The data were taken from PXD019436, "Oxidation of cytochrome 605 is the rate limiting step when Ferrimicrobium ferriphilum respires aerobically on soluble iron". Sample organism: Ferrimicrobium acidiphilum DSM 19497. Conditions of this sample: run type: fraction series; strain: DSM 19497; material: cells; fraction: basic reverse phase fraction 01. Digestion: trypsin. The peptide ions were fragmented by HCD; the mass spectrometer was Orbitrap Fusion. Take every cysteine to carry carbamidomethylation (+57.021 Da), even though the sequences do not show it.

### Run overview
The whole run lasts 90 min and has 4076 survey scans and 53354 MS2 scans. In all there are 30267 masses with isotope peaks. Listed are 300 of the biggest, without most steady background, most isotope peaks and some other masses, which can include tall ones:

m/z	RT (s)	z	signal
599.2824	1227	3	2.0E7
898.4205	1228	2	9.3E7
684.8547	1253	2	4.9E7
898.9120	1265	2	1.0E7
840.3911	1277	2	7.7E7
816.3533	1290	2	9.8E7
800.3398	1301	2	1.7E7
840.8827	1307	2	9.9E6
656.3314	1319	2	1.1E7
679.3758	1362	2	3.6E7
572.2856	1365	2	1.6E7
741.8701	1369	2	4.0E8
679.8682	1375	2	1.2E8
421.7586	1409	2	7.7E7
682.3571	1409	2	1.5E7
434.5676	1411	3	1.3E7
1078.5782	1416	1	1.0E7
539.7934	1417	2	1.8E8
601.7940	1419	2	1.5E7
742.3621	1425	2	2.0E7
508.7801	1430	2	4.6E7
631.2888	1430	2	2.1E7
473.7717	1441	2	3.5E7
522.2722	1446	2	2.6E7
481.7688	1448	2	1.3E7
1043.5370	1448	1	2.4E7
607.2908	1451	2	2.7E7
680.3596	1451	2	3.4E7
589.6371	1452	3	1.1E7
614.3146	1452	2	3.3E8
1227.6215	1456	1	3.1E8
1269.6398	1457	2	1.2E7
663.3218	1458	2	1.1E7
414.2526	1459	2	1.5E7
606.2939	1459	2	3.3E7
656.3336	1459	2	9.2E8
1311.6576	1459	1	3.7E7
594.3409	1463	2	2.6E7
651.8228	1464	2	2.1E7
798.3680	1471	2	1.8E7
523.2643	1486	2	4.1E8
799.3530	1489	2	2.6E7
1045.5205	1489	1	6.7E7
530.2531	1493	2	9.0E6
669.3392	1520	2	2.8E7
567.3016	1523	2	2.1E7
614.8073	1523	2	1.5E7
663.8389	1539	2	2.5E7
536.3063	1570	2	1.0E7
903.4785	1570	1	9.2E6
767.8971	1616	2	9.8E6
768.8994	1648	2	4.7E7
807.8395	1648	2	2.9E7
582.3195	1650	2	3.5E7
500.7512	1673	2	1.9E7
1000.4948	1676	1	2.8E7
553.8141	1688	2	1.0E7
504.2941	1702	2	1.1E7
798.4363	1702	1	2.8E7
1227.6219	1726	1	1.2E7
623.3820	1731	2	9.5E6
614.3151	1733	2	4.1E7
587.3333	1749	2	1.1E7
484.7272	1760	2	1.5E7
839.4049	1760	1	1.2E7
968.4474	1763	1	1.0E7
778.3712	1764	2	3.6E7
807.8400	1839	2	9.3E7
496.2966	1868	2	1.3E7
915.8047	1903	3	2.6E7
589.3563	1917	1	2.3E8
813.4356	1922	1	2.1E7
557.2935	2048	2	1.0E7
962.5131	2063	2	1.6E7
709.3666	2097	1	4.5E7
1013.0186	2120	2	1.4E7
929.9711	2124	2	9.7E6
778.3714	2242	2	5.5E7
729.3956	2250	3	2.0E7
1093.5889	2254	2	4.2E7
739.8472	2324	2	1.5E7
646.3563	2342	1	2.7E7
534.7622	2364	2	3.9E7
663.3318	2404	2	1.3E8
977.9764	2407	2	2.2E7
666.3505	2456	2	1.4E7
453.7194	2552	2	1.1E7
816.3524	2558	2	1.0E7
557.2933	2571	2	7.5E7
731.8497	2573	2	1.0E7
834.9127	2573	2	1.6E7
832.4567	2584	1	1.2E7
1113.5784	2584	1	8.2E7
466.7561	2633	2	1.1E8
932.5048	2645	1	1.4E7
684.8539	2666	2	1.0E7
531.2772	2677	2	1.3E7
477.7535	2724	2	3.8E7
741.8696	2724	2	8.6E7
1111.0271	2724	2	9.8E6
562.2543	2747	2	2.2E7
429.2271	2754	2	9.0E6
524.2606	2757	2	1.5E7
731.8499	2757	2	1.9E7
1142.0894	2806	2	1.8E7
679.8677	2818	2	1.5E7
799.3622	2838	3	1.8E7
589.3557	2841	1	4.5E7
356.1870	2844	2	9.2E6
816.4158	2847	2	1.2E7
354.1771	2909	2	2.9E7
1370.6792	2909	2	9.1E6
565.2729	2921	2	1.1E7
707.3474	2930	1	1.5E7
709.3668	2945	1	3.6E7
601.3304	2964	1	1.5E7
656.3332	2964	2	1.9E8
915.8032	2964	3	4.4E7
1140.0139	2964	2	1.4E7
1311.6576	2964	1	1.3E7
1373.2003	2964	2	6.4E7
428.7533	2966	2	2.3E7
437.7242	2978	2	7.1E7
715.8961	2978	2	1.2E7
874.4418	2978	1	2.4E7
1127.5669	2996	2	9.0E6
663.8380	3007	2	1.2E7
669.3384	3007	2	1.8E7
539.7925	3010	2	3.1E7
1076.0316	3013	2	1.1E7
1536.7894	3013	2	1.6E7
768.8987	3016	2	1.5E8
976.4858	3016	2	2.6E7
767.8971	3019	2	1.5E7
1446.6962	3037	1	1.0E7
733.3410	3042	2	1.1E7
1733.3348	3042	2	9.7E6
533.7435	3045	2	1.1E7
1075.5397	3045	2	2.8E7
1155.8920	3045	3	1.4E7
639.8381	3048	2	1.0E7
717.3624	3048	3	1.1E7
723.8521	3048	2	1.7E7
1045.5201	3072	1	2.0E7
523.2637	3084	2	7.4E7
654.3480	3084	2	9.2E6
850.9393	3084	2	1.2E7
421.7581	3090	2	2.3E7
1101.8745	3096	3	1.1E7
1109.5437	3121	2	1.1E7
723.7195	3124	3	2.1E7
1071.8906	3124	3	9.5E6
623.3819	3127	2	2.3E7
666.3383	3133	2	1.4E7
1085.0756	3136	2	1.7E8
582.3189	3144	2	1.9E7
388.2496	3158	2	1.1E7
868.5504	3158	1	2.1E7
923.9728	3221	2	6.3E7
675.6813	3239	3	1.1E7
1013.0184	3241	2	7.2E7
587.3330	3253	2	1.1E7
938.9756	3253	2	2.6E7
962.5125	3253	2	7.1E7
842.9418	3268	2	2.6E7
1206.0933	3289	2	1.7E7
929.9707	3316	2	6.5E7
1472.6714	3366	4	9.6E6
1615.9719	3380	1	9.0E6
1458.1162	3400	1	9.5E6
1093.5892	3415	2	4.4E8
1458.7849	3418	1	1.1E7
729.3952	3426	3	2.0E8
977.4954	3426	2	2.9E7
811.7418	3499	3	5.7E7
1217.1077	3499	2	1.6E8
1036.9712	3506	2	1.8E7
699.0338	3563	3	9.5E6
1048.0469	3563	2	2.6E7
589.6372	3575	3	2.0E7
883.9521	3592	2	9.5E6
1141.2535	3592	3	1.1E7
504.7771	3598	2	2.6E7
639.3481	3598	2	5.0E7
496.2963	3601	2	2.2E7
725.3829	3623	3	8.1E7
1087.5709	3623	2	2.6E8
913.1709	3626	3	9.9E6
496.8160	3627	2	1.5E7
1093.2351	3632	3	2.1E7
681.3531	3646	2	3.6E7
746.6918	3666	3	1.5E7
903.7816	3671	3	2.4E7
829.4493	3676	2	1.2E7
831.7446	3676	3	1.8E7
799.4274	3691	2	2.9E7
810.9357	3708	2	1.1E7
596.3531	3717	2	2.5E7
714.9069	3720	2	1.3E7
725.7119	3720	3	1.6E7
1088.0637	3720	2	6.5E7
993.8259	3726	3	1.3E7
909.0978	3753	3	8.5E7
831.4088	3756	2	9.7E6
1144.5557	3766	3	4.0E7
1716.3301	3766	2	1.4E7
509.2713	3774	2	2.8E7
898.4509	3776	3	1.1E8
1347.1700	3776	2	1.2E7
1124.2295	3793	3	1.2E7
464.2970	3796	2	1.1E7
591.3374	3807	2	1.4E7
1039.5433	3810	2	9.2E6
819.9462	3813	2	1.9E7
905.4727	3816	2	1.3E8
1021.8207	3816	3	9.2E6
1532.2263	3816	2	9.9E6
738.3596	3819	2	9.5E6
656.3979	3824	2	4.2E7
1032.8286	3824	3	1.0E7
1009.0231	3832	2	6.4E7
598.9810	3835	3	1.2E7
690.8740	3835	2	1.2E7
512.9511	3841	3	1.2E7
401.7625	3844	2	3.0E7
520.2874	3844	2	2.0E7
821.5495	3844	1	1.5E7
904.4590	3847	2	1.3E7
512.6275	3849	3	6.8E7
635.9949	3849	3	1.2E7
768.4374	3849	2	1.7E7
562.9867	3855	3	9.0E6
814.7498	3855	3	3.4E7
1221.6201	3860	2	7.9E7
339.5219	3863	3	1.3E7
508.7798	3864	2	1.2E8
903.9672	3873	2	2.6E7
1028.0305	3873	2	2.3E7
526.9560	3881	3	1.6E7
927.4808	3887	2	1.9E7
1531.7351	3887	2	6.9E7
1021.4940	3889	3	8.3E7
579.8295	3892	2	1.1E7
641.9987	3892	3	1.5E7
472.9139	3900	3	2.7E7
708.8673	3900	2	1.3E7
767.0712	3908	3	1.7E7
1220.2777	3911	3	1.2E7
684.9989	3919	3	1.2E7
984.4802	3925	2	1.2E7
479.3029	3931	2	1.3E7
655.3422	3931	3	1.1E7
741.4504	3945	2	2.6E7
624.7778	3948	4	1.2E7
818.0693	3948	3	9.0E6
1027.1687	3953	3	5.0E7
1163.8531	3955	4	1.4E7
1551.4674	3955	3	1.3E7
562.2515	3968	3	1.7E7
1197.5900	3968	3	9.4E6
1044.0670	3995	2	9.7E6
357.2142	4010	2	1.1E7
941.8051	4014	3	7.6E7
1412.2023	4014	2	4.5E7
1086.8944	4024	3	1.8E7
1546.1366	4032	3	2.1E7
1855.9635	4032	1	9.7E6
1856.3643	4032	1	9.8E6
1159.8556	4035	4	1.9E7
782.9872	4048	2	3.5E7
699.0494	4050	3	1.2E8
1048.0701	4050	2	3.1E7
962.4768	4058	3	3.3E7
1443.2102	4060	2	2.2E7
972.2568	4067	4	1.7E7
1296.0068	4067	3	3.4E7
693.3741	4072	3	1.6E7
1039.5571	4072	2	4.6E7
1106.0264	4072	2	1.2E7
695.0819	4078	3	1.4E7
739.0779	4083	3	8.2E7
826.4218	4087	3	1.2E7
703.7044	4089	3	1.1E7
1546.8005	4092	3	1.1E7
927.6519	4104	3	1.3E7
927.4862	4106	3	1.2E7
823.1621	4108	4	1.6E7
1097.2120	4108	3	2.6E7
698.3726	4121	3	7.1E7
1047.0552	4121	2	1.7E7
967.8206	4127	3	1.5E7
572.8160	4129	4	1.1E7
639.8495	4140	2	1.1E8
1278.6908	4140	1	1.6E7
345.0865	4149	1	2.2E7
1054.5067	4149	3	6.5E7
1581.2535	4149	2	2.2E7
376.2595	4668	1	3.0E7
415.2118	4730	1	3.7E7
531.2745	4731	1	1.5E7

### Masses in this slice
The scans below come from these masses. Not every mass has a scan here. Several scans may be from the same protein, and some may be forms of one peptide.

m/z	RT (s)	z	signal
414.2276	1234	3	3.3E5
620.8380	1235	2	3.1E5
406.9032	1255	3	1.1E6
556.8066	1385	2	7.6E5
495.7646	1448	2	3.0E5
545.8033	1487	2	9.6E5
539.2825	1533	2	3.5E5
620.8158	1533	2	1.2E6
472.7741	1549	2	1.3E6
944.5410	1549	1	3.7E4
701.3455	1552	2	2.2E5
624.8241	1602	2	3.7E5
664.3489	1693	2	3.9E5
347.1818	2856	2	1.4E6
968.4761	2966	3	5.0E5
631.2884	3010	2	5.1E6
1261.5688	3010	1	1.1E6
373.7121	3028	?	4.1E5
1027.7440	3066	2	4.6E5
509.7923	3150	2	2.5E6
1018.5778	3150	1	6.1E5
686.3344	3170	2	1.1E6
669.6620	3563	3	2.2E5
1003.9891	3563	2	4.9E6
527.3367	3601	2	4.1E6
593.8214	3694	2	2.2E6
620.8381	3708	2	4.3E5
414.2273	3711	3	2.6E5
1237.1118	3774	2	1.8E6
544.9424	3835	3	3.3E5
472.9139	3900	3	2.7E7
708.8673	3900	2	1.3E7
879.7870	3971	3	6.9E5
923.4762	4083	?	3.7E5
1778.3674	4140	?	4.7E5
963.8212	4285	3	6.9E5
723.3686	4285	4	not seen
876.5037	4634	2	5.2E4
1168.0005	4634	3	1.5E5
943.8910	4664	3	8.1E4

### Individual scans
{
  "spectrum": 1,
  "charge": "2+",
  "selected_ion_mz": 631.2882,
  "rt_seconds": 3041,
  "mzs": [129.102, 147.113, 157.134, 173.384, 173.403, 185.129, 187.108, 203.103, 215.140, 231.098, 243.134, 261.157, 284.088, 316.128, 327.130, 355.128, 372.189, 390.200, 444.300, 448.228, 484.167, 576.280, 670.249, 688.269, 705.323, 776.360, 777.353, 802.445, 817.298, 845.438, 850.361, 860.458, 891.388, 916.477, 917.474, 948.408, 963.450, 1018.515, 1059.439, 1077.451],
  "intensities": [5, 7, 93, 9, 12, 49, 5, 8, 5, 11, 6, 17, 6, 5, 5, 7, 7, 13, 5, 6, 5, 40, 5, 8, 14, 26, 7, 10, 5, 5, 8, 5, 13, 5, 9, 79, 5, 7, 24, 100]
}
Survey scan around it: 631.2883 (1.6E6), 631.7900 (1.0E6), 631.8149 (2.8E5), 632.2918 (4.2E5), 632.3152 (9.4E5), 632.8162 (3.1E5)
What it could be:
1) ALEGDAEWENK (prob. 0.99)
Fragment matches: 129.102 -> y1-H2O, 147.113 -> y1, 157.134 -> a2, 185.129 -> b2, 215.140 -> LE-CO internal, 243.134 -> LE internal, 261.157 -> y2, 316.128 -> EW internal, 372.189 -> y3-H2O, 390.200 -> y3, 576.280 -> y4, 705.323 -> y5, 776.360 -> y6, 891.388 -> y7, 948.408 -> y8, 1059.439 -> y9-H2O, 1077.451 -> y9

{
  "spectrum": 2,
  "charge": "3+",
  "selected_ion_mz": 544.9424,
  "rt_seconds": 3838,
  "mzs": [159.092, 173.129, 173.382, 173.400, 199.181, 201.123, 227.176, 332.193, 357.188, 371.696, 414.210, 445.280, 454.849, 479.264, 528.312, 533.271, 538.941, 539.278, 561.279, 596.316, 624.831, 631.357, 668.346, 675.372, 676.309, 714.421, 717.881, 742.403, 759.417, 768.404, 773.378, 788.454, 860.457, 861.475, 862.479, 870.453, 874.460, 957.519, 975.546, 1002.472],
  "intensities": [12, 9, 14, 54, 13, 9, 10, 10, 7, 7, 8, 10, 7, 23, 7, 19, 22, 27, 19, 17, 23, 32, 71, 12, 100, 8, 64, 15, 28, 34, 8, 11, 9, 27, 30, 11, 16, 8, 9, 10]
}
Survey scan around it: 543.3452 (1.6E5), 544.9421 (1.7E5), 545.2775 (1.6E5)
What it could be:
1) RAEGFDPTQWLNAK (prob. 0.99)
Fragment matches: 159.092 -> imm. W, 201.123 -> y2-NH3, 332.193 -> y3, 357.188 -> b3, 371.696 -> y6-NH3²⁺, 414.210 -> b4, 445.280 -> y4, 479.264 -> y8²⁺, 538.941 -> p-H2O³⁺, 539.278 -> p-H2O³⁺ iso1, 561.279 -> b5, 631.357 -> y5, 676.309 -> b6, 759.417 -> y6, 860.457 -> y7, 957.519 -> y8, 1002.472 -> b9

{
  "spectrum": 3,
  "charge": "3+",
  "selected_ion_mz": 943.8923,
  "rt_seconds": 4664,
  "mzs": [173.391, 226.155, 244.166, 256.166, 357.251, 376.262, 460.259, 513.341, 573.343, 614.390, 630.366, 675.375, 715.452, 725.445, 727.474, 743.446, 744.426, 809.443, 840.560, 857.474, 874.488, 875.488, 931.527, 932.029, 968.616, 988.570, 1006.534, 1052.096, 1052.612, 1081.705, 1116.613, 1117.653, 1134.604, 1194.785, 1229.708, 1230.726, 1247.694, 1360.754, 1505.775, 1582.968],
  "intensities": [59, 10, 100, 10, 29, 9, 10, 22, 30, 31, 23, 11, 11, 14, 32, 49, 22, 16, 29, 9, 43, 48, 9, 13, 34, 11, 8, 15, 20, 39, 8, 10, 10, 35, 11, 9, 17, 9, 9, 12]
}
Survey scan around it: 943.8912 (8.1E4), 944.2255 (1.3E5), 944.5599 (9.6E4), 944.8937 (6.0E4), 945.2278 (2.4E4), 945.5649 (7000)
What it could be:
1) AALFGLGIMPYITSSIIIQLLTGVIPK (prob. 0.99)
Fragment matches: 226.155 -> y2-H2O, 244.166 -> y2, 256.166 -> b3, 357.251 -> y3, 460.259 -> b5, 513.341 -> y5, 573.343 -> b6, 614.390 -> y6, 630.366 -> b7, 715.452 -> a8, 725.445 -> b8-H2O, 727.474 -> y7, 743.446 -> b8, 840.560 -> y8, 874.488 -> b9, 875.488 -> b9 iso1, 968.616 -> y9, 1081.705 -> y10, 1134.604 -> b11, 1194.785 -> y11, 1247.694 -> b12, 1582.968 -> y15

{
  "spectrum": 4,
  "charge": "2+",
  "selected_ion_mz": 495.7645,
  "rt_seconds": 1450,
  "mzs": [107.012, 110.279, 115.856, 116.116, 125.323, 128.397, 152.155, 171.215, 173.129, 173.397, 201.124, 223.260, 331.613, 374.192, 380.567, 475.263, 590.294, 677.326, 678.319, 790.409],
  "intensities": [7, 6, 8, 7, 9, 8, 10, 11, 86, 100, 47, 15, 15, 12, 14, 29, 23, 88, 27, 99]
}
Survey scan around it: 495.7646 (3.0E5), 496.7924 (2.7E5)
What it could be:
1) SLLSN[+0.9840]SVNR (prob. 0.98)
Fragment matches: 173.129 -> a2, 201.124 -> b2, 475.263 -> y4, 590.294 -> y5, 677.326 -> y6, 790.409 -> y7

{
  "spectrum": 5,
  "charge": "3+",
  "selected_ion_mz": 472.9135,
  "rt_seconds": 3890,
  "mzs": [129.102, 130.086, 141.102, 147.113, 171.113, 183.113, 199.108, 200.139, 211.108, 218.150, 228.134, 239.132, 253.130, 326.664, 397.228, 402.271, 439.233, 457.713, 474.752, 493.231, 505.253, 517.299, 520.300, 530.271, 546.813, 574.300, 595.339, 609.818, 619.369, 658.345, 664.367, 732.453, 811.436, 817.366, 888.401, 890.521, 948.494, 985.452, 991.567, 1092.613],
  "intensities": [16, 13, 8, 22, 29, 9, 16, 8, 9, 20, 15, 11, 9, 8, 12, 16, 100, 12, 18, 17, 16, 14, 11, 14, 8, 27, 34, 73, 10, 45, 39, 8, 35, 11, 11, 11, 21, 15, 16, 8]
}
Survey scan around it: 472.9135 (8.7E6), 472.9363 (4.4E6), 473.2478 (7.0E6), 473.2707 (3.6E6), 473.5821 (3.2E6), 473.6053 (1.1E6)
What it could be:
1) TPAAQHFFDALAK (prob. 0.99)
Fragment matches: 129.102 -> y1-H2O, 130.086 -> y1-NH3, 147.113 -> y1, 171.113 -> a2, 199.108 -> b2, 200.139 -> y2-H2O, 218.150 -> y2, 402.271 -> y4, 439.233 -> y12³⁺, 474.752 -> y8²⁺, 505.253 -> PAAQH internal, 517.299 -> y5, 530.271 -> y9-NH3²⁺, 574.300 -> y10²⁺, 609.818 -> y11²⁺, 658.345 -> y12²⁺, 664.367 -> y6, 811.436 -> y7, 948.494 -> y8
Likely interfering peptide: INPTTSAIVHHVK [z=3] - 228.134 -> b2, 520.300 -> y4, 619.369 -> y5, 732.453 -> y6, 890.521 -> y8, 991.567 -> y9, 1092.613 -> y10

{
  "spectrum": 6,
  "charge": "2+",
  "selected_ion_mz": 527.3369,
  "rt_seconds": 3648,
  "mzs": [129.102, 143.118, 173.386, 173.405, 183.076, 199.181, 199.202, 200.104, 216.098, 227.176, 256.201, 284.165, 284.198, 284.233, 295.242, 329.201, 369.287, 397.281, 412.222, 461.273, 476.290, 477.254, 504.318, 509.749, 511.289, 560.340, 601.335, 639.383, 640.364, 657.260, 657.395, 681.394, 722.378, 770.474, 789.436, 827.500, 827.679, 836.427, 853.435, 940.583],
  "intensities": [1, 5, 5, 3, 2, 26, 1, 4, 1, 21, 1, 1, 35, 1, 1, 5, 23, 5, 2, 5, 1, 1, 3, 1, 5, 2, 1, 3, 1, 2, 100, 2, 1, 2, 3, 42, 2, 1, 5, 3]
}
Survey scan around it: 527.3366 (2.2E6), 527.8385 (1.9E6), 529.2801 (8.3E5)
What it could be:
1) LLGIPVSQVK (prob. 0.99)
Fragment matches: 129.102 -> y1-H2O, 199.181 -> a2, 216.098 -> SQ internal, 227.176 -> b2, 256.201 -> a3, 284.198 -> b3, 329.201 -> y6²⁺, 369.287 -> a4, 397.281 -> b4, 412.222 -> PVSQ internal, 461.273 -> y4, 511.289 -> PVSQV internal, 560.340 -> y5, 639.383 -> y6-H2O, 640.364 -> y6-NH3, 657.395 -> y6, 770.474 -> y7, 827.500 -> y8, 940.583 -> y9

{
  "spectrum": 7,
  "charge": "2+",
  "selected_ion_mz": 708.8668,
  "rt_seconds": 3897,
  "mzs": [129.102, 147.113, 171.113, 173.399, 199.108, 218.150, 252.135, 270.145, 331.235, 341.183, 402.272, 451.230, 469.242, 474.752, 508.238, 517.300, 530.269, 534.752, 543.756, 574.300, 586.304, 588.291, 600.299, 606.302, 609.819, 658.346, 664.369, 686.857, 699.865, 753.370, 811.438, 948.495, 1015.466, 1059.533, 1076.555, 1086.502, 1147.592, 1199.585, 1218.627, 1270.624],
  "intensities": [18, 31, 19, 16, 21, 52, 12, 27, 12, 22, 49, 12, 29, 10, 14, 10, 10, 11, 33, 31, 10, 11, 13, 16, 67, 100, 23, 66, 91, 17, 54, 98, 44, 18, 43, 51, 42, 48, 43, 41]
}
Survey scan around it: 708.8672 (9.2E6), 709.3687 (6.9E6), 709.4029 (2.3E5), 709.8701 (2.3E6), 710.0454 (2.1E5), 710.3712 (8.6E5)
The same neutral mass as scan 5, in a different charge state and at about the same time. Recurring here: that scan's y5, y6, y7, y8, y8²⁺, y10²⁺, y11²⁺ and y12²⁺.
What it could be:
1) TPAAQHFFDALAK (prob. 0.99)
Fragment matches: 129.102 -> y1-H2O, 147.113 -> y1, 171.113 -> a2, 199.108 -> b2, 218.150 -> y2, 252.135 -> b3-H2O, 270.145 -> b3, 331.235 -> y3, 341.183 -> b4, 402.272 -> y4, 451.230 -> b5-H2O, 469.242 -> b5, 474.752 -> y8²⁺, 508.238 -> b9²⁺, 517.300 -> y5, 530.269 -> y9-NH3²⁺, 534.752 -> b10-H2O²⁺, 543.756 -> b10²⁺, 574.300 -> y10²⁺, 588.291 -> b6-H2O, 600.299 -> b11²⁺, 606.302 -> b6, 609.819 -> y11²⁺, 658.346 -> y12²⁺, 664.369 -> y6, 699.865 -> p-H2O²⁺, 753.370 -> b7, 811.438 -> y7, 948.495 -> y8, 1015.466 -> b9, 1059.533 -> y9-NH3, 1076.555 -> y9, 1086.502 -> b10, 1147.592 -> y10, 1199.585 -> b11, 1218.627 -> y11, 1270.624 -> b12

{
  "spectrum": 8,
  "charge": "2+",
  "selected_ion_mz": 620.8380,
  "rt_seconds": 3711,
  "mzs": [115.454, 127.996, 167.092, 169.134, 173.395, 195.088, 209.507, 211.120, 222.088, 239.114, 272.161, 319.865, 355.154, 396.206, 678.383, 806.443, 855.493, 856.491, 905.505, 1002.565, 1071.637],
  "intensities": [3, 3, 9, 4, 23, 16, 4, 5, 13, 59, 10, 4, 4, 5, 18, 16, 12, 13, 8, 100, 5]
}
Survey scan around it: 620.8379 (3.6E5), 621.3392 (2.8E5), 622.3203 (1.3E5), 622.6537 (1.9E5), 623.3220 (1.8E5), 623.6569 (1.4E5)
What it could be:
1) THPVGAPTYGLK (prob. 0.90)
Fragment matches: 211.120 -> a2, 239.114 -> b2, 678.383 -> y6, 806.443 -> y8, 905.505 -> y9, 1002.565 -> y10

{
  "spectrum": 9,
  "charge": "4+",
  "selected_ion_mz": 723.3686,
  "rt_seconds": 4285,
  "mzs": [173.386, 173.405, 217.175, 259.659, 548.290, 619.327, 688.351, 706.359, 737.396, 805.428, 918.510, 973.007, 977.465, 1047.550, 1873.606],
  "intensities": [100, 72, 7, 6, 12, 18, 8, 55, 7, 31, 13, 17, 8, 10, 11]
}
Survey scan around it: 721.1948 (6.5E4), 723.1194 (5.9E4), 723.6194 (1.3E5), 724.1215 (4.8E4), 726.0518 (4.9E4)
What it could be:
1) GATTVEADTVEAIDKNVQELVSAMLER as its M+1 isotope (prob. 0.90)
Fragment matches: 548.290 -> y4, 619.327 -> y5, 688.351 -> y6-H2O, 706.359 -> y6, 805.428 -> y7, 918.510 -> y8, 973.007 -> y17²⁺, 1047.550 -> y9

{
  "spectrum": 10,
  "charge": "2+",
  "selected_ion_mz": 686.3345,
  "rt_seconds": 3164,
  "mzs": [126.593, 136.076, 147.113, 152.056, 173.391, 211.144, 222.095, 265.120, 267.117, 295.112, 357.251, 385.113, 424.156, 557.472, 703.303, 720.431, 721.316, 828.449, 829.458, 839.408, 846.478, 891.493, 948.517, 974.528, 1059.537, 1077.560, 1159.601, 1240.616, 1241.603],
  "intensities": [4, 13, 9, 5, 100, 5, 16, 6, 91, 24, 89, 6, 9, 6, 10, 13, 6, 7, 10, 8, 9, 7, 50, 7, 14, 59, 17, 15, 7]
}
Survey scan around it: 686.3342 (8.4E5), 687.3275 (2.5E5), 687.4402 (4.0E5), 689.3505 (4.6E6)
What it could be:
1) MYEGGNSYIPLK (prob. 0.99)
Fragment matches: 136.076 -> imm. Y, 147.113 -> y1, 211.144 -> IP internal, 267.117 -> a2, 295.112 -> b2, 357.251 -> y3, 424.156 -> b3, 720.431 -> y6, 891.493 -> y8, 948.517 -> y9, 1077.560 -> y10, 1240.616 -> y11

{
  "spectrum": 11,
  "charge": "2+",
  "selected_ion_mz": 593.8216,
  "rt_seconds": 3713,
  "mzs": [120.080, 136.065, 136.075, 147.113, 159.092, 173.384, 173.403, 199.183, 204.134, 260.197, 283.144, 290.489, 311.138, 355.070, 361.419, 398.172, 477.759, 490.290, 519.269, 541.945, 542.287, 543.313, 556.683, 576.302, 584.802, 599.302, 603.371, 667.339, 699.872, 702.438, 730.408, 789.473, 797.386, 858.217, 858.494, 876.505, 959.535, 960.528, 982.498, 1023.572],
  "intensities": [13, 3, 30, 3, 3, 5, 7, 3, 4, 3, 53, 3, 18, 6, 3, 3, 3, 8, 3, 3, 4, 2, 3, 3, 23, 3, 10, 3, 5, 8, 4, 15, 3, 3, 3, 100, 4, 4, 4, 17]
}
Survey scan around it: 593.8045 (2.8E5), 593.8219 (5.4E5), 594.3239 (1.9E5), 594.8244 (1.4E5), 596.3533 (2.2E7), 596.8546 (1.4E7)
What it could be:
1) YFSSVITELK (prob. 0.99)
Fragment matches: 120.080 -> imm. F, 136.075 -> imm. Y, 147.113 -> y1, 260.197 -> y2, 283.144 -> a2, 311.138 -> b2, 398.172 -> b3, 490.290 -> y4, 603.371 -> y5, 702.438 -> y6, 789.473 -> y7, 858.494 -> y8-H2O, 876.505 -> y8, 1023.572 -> y9

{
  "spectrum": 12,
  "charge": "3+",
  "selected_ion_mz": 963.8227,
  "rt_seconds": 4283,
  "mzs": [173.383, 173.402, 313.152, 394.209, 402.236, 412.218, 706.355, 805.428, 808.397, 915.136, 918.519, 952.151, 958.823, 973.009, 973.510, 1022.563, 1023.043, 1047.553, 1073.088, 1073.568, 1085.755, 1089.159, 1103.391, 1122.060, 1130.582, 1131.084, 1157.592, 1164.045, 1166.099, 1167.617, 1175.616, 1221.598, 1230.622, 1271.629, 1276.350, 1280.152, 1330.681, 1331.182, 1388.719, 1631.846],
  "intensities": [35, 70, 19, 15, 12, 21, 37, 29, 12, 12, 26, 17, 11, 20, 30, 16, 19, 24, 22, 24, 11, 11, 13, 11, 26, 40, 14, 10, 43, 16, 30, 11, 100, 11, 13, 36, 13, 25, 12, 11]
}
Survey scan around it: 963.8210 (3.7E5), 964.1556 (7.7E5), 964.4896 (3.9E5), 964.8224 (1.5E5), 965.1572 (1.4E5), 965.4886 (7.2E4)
What it could be:
1) GATTVEADTVEAIDKNVQELVSAMLER (prob. 0.99)
Fragment matches: 313.152 -> b4-H2O, 394.209 -> y7-H2O²⁺, 412.218 -> b5-H2O, 706.355 -> y6, 805.428 -> y7, 808.397 -> b16²⁺, 973.009 -> y17²⁺, 973.510 -> y17²⁺ iso1, 1047.553 -> y9, 1122.060 -> y20-NH3²⁺, 1130.582 -> y20²⁺, 1131.084 -> y20²⁺ iso1, 1157.592 -> y10-H2O, 1166.099 -> y21²⁺, 1175.616 -> y10, 1230.622 -> y22²⁺, 1280.152 -> y23²⁺, 1330.681 -> y24²⁺, 1331.182 -> y24²⁺ iso1, 1388.719 -> y12, 1631.846 -> y14

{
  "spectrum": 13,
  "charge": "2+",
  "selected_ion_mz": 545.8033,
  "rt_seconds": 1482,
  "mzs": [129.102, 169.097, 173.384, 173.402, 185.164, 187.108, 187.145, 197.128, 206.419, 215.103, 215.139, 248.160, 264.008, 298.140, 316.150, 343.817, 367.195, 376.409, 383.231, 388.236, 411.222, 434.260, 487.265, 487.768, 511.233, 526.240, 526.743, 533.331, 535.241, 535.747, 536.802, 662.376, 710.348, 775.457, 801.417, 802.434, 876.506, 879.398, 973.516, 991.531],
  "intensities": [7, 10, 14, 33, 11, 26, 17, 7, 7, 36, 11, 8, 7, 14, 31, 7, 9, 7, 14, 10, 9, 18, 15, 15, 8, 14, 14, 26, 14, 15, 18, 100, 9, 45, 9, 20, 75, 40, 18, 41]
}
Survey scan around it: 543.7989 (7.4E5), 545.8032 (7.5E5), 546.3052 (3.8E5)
What it could be:
1) VDTIEVSVTK (prob. 0.99)
Fragment matches: 129.102 -> y1-H2O, 187.108 -> a2, 187.145 -> TI-CO internal, 197.128 -> TI-H2O internal, 215.103 -> b2, 215.139 -> TI internal, 248.160 -> y2, 298.140 -> b3-H2O, 316.150 -> b3, 388.236 -> y7²⁺, 411.222 -> b4-H2O, 434.260 -> y4, 487.265 -> y9-H2O²⁺, 487.768 -> y9-H2O²⁺ iso1, 533.331 -> y5, 536.802 -> p-H2O²⁺, 662.376 -> y6, 775.457 -> y7, 876.506 -> y8, 973.516 -> y9-H2O, 991.531 -> y9

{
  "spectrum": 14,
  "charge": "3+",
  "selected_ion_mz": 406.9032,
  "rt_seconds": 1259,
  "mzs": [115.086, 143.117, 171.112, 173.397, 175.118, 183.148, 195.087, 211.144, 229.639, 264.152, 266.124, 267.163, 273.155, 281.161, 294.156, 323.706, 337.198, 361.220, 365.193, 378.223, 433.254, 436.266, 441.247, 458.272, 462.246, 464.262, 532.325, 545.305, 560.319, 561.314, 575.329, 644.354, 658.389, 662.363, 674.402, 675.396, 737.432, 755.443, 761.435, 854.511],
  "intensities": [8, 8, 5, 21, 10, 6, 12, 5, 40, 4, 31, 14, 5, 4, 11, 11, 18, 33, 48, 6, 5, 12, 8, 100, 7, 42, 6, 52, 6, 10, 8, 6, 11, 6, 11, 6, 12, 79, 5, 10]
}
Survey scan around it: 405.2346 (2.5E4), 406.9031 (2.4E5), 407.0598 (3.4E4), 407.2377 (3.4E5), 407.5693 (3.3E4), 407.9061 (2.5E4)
What it could be:
1) VAGHVPLSPSVR (prob. 0.99)
Fragment matches: 143.117 -> a2, 171.112 -> b2, 175.118 -> y1, 183.148 -> PL-CO internal, 195.087 -> GH internal, 211.144 -> PL internal, 229.639 -> y4²⁺, 264.152 -> y5-H2O²⁺, 266.124 -> AGH internal, 273.155 -> y5²⁺, 281.161 -> b6²⁺, 294.156 -> GHV internal, 337.198 -> a4, 361.220 -> y3, 365.193 -> b4, 378.223 -> y7²⁺, 436.266 -> a5, 441.247 -> y4-NH3, 458.272 -> y4, 464.262 -> b5, 545.305 -> y5, 560.319 -> y11²⁺, 561.314 -> b6, 658.389 -> y6, 674.402 -> b7, 737.432 -> y7-H2O, 755.443 -> y7, 761.435 -> b8, 854.511 -> y8

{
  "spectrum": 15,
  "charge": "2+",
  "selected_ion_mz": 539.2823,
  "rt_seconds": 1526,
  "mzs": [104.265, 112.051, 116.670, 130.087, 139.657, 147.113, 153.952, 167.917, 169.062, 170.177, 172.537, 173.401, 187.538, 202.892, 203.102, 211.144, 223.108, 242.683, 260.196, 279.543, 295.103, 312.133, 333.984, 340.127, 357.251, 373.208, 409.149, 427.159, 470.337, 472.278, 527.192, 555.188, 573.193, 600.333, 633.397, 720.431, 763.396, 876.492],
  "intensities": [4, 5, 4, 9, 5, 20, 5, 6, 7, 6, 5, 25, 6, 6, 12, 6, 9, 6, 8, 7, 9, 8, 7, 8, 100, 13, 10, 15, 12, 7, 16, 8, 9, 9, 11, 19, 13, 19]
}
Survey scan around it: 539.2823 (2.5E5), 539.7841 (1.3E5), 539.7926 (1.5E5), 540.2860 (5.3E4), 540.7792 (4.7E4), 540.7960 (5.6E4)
Relative to scan 10, this peptide measures about 294.10 Da lighter. Shared peaks include that scan's y1, y3 and y6.
What it could be:
1) EGGNSYIPLK (prob. 0.99)
Fragment matches: 130.087 -> y1-NH3, 147.113 -> y1, 169.062 -> b2-H2O, 211.144 -> IP internal, 260.196 -> y2, 340.127 -> b4-H2O, 357.251 -> y3, 427.159 -> b5-H2O, 470.337 -> y4, 633.397 -> y5, 720.431 -> y6

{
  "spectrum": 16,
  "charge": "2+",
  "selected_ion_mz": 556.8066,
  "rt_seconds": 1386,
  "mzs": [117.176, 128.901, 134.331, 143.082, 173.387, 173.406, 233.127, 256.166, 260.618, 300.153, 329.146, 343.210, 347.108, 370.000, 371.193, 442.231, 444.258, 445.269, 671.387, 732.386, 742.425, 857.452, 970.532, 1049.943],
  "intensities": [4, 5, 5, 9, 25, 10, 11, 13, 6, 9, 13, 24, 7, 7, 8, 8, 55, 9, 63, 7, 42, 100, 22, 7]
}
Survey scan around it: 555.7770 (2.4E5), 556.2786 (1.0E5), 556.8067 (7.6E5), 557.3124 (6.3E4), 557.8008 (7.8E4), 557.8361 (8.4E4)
What it could be:
1) AAIDANITPAR (prob. 0.99)
Fragment matches: 143.082 -> b2, 256.166 -> b3, 343.210 -> y3, 371.193 -> b4, 442.231 -> b5, 444.258 -> y4, 671.387 -> y6, 742.425 -> y7, 857.452 -> y8, 970.532 -> y9

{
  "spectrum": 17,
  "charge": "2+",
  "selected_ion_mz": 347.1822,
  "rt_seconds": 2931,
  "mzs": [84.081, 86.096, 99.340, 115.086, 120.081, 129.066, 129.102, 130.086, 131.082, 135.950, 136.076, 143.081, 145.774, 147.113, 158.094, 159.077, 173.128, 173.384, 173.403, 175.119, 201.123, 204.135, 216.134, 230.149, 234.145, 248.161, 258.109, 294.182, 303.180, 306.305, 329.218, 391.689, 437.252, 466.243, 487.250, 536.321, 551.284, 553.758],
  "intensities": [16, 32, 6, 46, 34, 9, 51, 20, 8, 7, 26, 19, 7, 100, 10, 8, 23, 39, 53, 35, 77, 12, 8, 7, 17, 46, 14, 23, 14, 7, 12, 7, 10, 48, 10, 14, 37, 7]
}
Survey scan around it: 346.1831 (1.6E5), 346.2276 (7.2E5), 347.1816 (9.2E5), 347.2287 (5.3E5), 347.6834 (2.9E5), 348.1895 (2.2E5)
What it could be:
1) AAGAEFK (prob. 0.30)
Fragment matches: 84.081 -> imm. K-NH3, 115.086 -> a2, 120.081 -> imm. F, 129.102 -> y1-H2O, 130.086 -> y1-NH3, 143.081 -> b2, 147.113 -> y1, 258.109 -> GAE internal, 294.182 -> y2, 551.284 -> y5

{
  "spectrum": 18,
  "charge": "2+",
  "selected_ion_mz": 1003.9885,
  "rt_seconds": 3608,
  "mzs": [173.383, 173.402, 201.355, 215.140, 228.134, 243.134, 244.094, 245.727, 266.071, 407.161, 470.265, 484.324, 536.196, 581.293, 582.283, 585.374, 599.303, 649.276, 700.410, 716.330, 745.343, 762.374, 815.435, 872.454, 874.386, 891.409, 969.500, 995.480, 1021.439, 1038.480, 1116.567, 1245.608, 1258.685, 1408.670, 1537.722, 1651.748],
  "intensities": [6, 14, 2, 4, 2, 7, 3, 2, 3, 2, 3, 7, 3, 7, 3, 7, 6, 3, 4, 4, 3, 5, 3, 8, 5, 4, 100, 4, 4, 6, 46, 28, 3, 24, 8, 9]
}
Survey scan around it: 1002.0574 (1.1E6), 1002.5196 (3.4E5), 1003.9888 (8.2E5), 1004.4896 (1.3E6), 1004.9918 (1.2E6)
What it could be:
1) ELLNEYEFPGDDTPIVR (prob. 0.99)
Fragment matches: 215.140 -> a2, 228.134 -> LN internal, 243.134 -> b2, 244.094 -> NE internal, 470.265 -> b4, 484.324 -> y4, 536.196 -> NEYE internal, 581.293 -> b5-H2O, 582.283 -> b5-NH3, 585.374 -> y5, 599.303 -> b5, 700.410 -> y6, 745.343 -> b6-NH3, 762.374 -> b6, 815.435 -> y7, 872.454 -> y8, 874.386 -> b7-NH3, 891.409 -> b7, 969.500 -> y9, 995.480 -> p-NH3²⁺, 1021.439 -> b8-NH3, 1038.480 -> b8, 1116.567 -> y10, 1245.608 -> y11, 1408.670 -> y12, 1537.722 -> y13, 1651.748 -> y14

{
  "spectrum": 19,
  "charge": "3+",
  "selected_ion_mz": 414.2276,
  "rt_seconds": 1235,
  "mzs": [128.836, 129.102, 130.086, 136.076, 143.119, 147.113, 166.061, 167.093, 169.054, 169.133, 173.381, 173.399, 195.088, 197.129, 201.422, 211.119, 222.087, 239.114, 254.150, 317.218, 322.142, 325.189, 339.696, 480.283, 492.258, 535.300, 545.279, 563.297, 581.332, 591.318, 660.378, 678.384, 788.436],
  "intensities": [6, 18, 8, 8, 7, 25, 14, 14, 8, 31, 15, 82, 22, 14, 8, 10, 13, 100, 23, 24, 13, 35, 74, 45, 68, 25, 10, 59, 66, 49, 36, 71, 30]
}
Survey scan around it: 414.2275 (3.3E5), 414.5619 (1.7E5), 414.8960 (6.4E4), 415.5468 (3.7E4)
What it could be:
1) THPVGAPTYGLK (prob. 0.99)
Fragment matches: 129.102 -> y1-H2O, 130.086 -> y1-NH3, 136.076 -> imm. Y, 147.113 -> y1, 169.133 -> PV-CO internal, 197.129 -> PV internal, 211.119 -> a2, 239.114 -> b2, 254.150 -> PVG internal, 317.218 -> y3, 322.142 -> TYG internal, 325.189 -> PVGA internal, 339.696 -> y6²⁺, 480.283 -> y4, 492.258 -> b5, 535.300 -> a6, 563.297 -> b6, 581.332 -> y5, 660.378 -> y6-H2O, 678.384 -> y6, 788.436 -> y8-H2O

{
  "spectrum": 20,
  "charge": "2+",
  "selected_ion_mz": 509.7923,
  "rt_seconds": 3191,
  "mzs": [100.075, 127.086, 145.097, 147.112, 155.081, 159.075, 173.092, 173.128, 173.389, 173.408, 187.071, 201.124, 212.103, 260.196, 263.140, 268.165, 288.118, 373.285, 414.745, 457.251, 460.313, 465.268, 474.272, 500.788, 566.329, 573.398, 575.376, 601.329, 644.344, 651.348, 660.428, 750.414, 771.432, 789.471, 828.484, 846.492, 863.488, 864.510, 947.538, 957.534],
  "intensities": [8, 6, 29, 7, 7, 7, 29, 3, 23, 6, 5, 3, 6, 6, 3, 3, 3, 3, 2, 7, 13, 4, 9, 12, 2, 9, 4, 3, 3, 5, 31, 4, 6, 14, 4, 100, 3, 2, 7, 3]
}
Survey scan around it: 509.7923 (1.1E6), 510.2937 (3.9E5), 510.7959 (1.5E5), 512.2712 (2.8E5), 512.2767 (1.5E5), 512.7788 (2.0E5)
What it could be:
1) ATGESISILK (prob. 0.99)
Fragment matches: 145.097 -> a2, 147.112 -> y1, 155.081 -> b2-H2O, 159.075 -> TG internal, 173.092 -> b2, 173.128 -> SI-CO internal, 187.071 -> GE internal, 201.124 -> SI internal, 212.103 -> b3-H2O, 260.196 -> y2, 288.118 -> TGE internal, 373.285 -> y3, 414.745 -> y8-H2O²⁺, 460.313 -> y4, 465.268 -> y9-H2O²⁺, 474.272 -> y9²⁺, 500.788 -> p-H2O²⁺, 573.398 -> y5, 660.428 -> y6, 789.471 -> y7, 828.484 -> y8-H2O, 846.492 -> y8, 947.538 -> y9

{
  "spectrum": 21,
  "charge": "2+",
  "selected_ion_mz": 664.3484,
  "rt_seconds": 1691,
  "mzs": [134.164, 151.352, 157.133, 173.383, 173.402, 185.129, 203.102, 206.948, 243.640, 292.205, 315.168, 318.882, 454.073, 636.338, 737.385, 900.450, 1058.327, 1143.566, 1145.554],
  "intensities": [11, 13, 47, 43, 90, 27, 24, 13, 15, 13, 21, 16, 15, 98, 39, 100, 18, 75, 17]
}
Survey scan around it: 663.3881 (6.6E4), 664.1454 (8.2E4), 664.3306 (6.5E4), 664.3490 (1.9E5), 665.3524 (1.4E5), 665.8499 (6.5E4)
What it could be:
1) AISGVYTPGSTFK (prob. 0.90)
Fragment matches: 157.133 -> a2, 185.129 -> b2, 636.338 -> y6, 737.385 -> y7, 900.450 -> y8, 1143.566 -> y11

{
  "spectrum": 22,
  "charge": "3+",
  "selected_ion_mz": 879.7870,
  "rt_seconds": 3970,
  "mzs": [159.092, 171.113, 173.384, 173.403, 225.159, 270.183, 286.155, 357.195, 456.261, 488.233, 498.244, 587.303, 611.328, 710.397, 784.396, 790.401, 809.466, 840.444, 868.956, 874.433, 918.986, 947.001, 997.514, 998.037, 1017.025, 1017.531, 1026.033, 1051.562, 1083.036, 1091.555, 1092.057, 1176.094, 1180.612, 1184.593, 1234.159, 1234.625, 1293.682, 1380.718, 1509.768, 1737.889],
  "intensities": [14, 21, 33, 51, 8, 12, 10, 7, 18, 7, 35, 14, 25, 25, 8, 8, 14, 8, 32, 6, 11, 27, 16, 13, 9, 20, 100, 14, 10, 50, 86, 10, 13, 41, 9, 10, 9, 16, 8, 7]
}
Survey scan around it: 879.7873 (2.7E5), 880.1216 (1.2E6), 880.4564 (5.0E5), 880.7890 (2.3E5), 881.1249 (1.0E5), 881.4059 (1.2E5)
What it could be:
1) VAVWMGTGVGGLESLENQVVIGHER (prob. 0.99)
Fragment matches: 159.092 -> imm. W, 171.113 -> b2, 270.183 -> b3, 286.155 -> y2-H2O, 357.195 -> AVW internal, 456.261 -> b4, 488.233 -> AVWM internal, 498.244 -> y4, 587.303 -> b5, 611.328 -> y5, 710.397 -> y6, 809.466 -> y7, 840.444 -> y15²⁺, 868.956 -> y16²⁺, 947.001 -> y18²⁺, 997.514 -> y19²⁺, 1017.025 -> y20-H2O²⁺, 1017.531 -> y20-NH3²⁺, 1026.033 -> y20²⁺, 1051.562 -> y9, 1083.036 -> y21-NH3²⁺, 1091.555 -> y21²⁺, 1092.057 -> y21²⁺ iso1, 1176.094 -> y22-NH3²⁺, 1180.612 -> y10, 1184.593 -> y22²⁺, 1293.682 -> y11, 1380.718 -> y12, 1509.768 -> y13

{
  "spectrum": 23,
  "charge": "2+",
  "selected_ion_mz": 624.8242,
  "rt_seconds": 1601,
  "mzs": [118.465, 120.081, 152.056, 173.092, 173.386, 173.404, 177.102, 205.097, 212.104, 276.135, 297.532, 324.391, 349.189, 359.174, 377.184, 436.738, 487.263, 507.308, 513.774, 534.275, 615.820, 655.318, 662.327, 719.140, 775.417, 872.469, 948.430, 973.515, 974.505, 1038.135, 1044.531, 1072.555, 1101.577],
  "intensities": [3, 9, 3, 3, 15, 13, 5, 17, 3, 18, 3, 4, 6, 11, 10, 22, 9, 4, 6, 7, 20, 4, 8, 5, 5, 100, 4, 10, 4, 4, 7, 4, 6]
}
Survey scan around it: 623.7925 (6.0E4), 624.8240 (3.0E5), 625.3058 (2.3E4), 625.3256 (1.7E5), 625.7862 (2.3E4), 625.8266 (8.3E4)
What it could be:
1) FGATPIQNMAAK (prob. 0.99)
Fragment matches: 120.081 -> imm. F, 173.092 -> AT internal, 177.102 -> a2, 205.097 -> b2, 276.135 -> b3, 349.189 -> a4, 359.174 -> b4-H2O, 377.184 -> b4, 436.738 -> y8²⁺, 487.263 -> y9²⁺, 513.774 -> y10-H2O²⁺, 534.275 -> y5, 615.820 -> p-H2O²⁺, 662.327 -> y6, 775.417 -> y7, 872.469 -> y8, 973.515 -> y9, 1101.577 -> y11

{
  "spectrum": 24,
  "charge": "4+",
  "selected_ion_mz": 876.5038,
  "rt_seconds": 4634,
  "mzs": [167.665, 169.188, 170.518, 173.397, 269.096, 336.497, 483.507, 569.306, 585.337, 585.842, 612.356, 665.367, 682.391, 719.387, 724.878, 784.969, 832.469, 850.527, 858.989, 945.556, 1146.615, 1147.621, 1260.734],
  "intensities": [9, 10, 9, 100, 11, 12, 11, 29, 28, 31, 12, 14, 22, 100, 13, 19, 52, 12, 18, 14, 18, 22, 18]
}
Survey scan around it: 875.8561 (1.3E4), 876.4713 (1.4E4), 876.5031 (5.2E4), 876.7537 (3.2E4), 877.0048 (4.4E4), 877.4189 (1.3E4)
What it could be:
1) VNQAGVIPIIFASSILYFPVLLSNIIPVNSFR as its M+1 isotope (prob. 0.60)
Fragment matches: 569.306 -> b6, 665.367 -> b7-NH3, 682.391 -> b7, 719.387 -> y6, 784.969 -> y14²⁺, 832.469 -> y7, 945.556 -> y8

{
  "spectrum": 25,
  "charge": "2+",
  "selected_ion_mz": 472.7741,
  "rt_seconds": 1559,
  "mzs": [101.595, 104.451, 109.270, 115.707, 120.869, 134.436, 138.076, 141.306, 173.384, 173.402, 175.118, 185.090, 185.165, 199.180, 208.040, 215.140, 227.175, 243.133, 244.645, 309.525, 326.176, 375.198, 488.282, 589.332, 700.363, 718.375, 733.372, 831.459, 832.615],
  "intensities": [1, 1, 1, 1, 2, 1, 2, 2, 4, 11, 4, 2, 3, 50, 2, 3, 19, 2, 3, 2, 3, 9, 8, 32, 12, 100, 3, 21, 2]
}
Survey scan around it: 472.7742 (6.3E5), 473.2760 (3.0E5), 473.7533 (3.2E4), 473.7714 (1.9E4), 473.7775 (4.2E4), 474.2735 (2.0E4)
What it could be:
1) LLETLAER (prob. 0.99)
Fragment matches: 175.118 -> y1, 199.180 -> a2, 215.140 -> TL internal, 227.175 -> b2, 243.133 -> LE internal, 244.645 -> y4²⁺, 375.198 -> y3, 488.282 -> y4, 589.332 -> y5, 700.363 -> y6-H2O, 718.375 -> y6, 831.459 -> y7

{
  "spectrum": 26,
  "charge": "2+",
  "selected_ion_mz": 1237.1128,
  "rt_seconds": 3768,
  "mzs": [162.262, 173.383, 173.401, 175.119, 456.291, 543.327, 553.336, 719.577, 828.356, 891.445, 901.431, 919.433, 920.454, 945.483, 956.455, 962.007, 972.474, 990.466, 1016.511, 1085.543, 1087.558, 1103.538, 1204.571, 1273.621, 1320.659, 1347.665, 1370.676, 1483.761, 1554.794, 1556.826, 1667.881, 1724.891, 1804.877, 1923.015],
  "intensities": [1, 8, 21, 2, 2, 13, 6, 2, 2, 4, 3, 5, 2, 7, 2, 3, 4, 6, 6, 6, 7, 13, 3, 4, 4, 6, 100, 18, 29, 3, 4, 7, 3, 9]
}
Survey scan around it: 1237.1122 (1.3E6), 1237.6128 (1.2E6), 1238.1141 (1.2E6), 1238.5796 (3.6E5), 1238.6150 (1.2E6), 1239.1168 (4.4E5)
What it could be:
1) YGWGSPTGIALPGEAAGMVDSPALR (prob. 0.99)
Fragment matches: 175.119 -> y1, 456.291 -> y4, 543.327 -> y5, 553.336 -> PTGIAL internal, 901.431 -> b9-H2O, 919.433 -> b9, 945.483 -> y9, 962.007 -> y20²⁺, 990.466 -> b10, 1016.511 -> y10, 1085.543 -> b11-H2O, 1087.558 -> y11, 1103.538 -> b11, 1273.621 -> y13, 1370.676 -> y14, 1483.761 -> y15, 1554.794 -> y16, 1667.881 -> y17, 1724.891 -> y18, 1923.015 -> y20

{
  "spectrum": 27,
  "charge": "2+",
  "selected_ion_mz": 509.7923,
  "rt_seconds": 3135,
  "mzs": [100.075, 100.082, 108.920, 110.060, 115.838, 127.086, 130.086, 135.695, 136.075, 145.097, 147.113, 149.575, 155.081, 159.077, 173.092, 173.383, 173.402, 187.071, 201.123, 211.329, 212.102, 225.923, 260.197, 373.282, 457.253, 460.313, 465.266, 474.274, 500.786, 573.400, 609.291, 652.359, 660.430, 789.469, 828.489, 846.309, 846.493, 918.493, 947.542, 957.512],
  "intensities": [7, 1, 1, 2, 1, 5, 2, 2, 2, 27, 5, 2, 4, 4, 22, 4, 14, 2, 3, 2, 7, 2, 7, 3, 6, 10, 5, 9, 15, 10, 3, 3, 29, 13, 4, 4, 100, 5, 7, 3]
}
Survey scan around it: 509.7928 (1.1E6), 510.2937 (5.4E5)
Same precursor as scan 20. The peaks in common include scan 20's y3, y4, y5, y6, y7, y8, y9 and y9²⁺.
What it could be:
1) ATGESISILK (prob. 0.99)
Fragment matches: 130.086 -> y1-NH3, 145.097 -> a2, 147.113 -> y1, 155.081 -> b2-H2O, 159.077 -> TG internal, 173.092 -> b2, 187.071 -> GE internal, 201.123 -> SI internal, 212.102 -> b3-H2O, 260.197 -> y2, 373.282 -> y3, 460.313 -> y4, 465.266 -> y9-H2O²⁺, 474.274 -> y9²⁺, 500.786 -> p-H2O²⁺, 573.400 -> y5, 660.430 -> y6, 789.469 -> y7, 828.489 -> y8-H2O, 846.493 -> y8, 947.542 -> y9

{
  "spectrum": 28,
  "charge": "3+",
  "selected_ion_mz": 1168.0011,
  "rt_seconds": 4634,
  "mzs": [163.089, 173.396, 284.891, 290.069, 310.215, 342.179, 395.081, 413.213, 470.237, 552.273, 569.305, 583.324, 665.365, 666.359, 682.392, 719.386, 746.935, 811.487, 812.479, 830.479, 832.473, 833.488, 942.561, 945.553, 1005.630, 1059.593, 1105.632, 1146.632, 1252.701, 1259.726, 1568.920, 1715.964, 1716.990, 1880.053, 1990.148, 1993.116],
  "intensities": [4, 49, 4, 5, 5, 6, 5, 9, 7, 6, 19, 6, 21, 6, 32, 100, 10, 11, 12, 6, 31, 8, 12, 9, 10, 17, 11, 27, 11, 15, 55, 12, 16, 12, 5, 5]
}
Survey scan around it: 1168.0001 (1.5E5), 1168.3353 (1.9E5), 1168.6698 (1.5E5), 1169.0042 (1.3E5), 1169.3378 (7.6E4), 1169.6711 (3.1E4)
What it could be:
1) VNQAGVIPIIFASSILYFPVLLSNIIPVNSFR (prob. 0.90)
Fragment matches: 310.215 -> VIP internal, 342.179 -> b3, 413.213 -> b4, 470.237 -> b5, 552.273 -> b6-NH3, 569.305 -> b6, 665.365 -> b7-NH3, 682.392 -> b7, 719.386 -> y6, 832.473 -> y7, 945.553 -> y8, 1059.593 -> y9, 1146.632 -> y10, 1259.726 -> y11, 1568.920 -> y14

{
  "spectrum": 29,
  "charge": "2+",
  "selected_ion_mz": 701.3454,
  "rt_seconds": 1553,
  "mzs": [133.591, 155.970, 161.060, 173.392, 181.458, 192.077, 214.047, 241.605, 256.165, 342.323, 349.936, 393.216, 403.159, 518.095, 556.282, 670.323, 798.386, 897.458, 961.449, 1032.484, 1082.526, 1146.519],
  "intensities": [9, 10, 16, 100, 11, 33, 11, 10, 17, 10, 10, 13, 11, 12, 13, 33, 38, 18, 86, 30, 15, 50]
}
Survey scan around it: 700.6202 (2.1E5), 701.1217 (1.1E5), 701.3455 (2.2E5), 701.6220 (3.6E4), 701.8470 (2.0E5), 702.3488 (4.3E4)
What it could be: no reliable match

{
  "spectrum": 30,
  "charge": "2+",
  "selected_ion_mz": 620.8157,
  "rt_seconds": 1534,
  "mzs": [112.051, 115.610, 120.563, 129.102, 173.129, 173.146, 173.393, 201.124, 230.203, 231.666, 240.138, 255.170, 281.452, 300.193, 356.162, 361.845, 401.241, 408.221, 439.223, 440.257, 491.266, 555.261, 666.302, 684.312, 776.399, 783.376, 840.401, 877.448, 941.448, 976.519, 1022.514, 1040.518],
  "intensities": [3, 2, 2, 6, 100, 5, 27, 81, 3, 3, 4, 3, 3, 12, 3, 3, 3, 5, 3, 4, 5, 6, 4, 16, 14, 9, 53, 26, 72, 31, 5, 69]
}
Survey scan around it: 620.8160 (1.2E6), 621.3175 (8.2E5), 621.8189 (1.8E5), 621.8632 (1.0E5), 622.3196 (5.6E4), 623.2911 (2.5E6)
What it could be:
1) TVVTGVEM[+15.9949]FNK (prob. 0.99)
Fragment matches: 129.102 -> y1-H2O, 173.129 -> a2, 201.124 -> b2, 300.193 -> b3, 401.241 -> b4, 408.221 -> y3, 440.257 -> b5-H2O, 491.266 -> y4-CH4SO, 555.261 -> y4, 666.302 -> y5-H2O, 684.312 -> y5, 776.399 -> y7-CH4SO, 783.376 -> y6, 840.401 -> y7, 877.448 -> y8-CH4SO, 941.448 -> y8, 976.519 -> y9-CH4SO, 1022.514 -> y9-H2O, 1040.518 -> y9

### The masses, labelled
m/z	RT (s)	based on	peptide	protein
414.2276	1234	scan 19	THPVGAPTYGLK	pbpB1
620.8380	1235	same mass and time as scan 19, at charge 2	THPVGAPTYGLK	pbpB1
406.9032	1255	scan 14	VAGHVPLSPSVR	pbpB1
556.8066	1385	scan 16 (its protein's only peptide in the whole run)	AAIDANITPAR	gatB (rests on one peptide)
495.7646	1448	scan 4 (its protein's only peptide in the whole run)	SLLSN[+0.9840]SVNR	Uncharacterized protein (A0A0D8FPV0) (rests on one peptide)
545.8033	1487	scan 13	VDTIEVSVTK	folB
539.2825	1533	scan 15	EGGNSYIPLK	secY
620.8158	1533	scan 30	TVVTGVEM[+15.9949]FNK	tuf
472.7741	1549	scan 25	LLETLAER	folB
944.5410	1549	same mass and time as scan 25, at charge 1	LLETLAER	folB
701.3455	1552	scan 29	unknown	-
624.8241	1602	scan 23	FGATPIQNMAAK	pbpB1
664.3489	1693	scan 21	AISGVYTPGSTFK	pbpB1
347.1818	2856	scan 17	AAGAEFK (only a guess)	sucB, if the peptide is right
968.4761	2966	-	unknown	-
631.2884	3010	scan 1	ALEGDAEWENK	tuf
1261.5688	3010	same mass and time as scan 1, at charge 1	ALEGDAEWENK	tuf
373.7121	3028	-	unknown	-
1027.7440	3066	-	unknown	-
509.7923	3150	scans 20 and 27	ATGESISILK	NMT1/THI5 like protein (A0A0D8FTJ8)
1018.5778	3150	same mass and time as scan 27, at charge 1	ATGESISILK	NMT1/THI5 like protein (A0A0D8FTJ8)
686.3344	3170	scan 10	MYEGGNSYIPLK	secY
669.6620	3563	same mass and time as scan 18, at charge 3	ELLNEYEFPGDDTPIVR	tuf
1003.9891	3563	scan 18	ELLNEYEFPGDDTPIVR	tuf
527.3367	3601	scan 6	LLGIPVSQVK	pbpB1
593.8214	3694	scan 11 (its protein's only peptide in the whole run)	YFSSVITELK	secE (rests on one peptide)
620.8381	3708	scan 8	THPVGAPTYGLK	pbpB1
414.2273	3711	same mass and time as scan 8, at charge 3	THPVGAPTYGLK	pbpB1
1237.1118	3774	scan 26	YGWGSPTGIALPGEAAGMVDSPALR	pbpB1
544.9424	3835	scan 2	RAEGFDPTQWLNAK	fabF2
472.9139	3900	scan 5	TPAAQHFFDALAK	NMT1/THI5 like protein (A0A0D8FTJ8)
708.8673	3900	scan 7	TPAAQHFFDALAK	NMT1/THI5 like protein (A0A0D8FTJ8)
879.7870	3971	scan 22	VAVWMGTGVGGLESLENQVVIGHER	fabF2
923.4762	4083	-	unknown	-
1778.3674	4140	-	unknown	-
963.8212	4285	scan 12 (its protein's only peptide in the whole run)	GATTVEADTVEAIDKNVQELVSAMLER	aroH2 (rests on one peptide)
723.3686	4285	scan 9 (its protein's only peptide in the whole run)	GATTVEADTVEAIDKNVQELVSAMLER as its M+1 isotope	aroH2 (rests on one peptide)
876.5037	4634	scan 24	VNQAGVIPIIFASSILYFPVLLSNIIPVNSFR as its M+1 isotope (uncertain)	secY, if the peptide is right
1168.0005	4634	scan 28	VNQAGVIPIIFASSILYFPVLLSNIIPVNSFR	secY
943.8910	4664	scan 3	AALFGLGIMPYITSSIIIQLLTGVIPK	secY

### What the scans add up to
- Scans 1, 18 and 30: 3 peptides of Elongation factor Tu (tuf, A0A0D8FWX0). These scans cover residues 157-173, 179-189 and 255-265 of its 395 residues.
- Scans 2 and 22: 2 peptides of 3-oxoacyl-[acyl-carrier-protein] synthase 2 (fabF2, A0A0D8FRM2). These scans cover residues 48-61 and 94-118 of its 400 residues.
- Scans 3, 10, 15 and 28: 4 peptides of Protein translocase subunit SecY (secY, A0A0D8FYR4). These scans cover residues 71-97 and 255-298 of its 431 residues. Scan 24 may belong here too.
- Scans 5, 7, 20 and 27: 2 peptides of NMT1/THI5 like protein (FEAC_16880, A0A0D8FTJ8). These scans cover residues 244-256 and 278-287 of its 341 residues.
- Scans 6, 8, 14, 19, 21, 23 and 26: 6 peptides of Penicillin-binding protein PbpB (pbpB1, A0A0D8FXR8). These scans cover residues 101-110, 329-341, 417-453, 528-539 and 629-640 of its 691 residues.
- Scans 13 and 25: 2 peptides of Putative dihydroneopterin aldolase (folB, A0A0D8FUL9). These scans cover residues 70-77 and 91-100 of its 129 residues.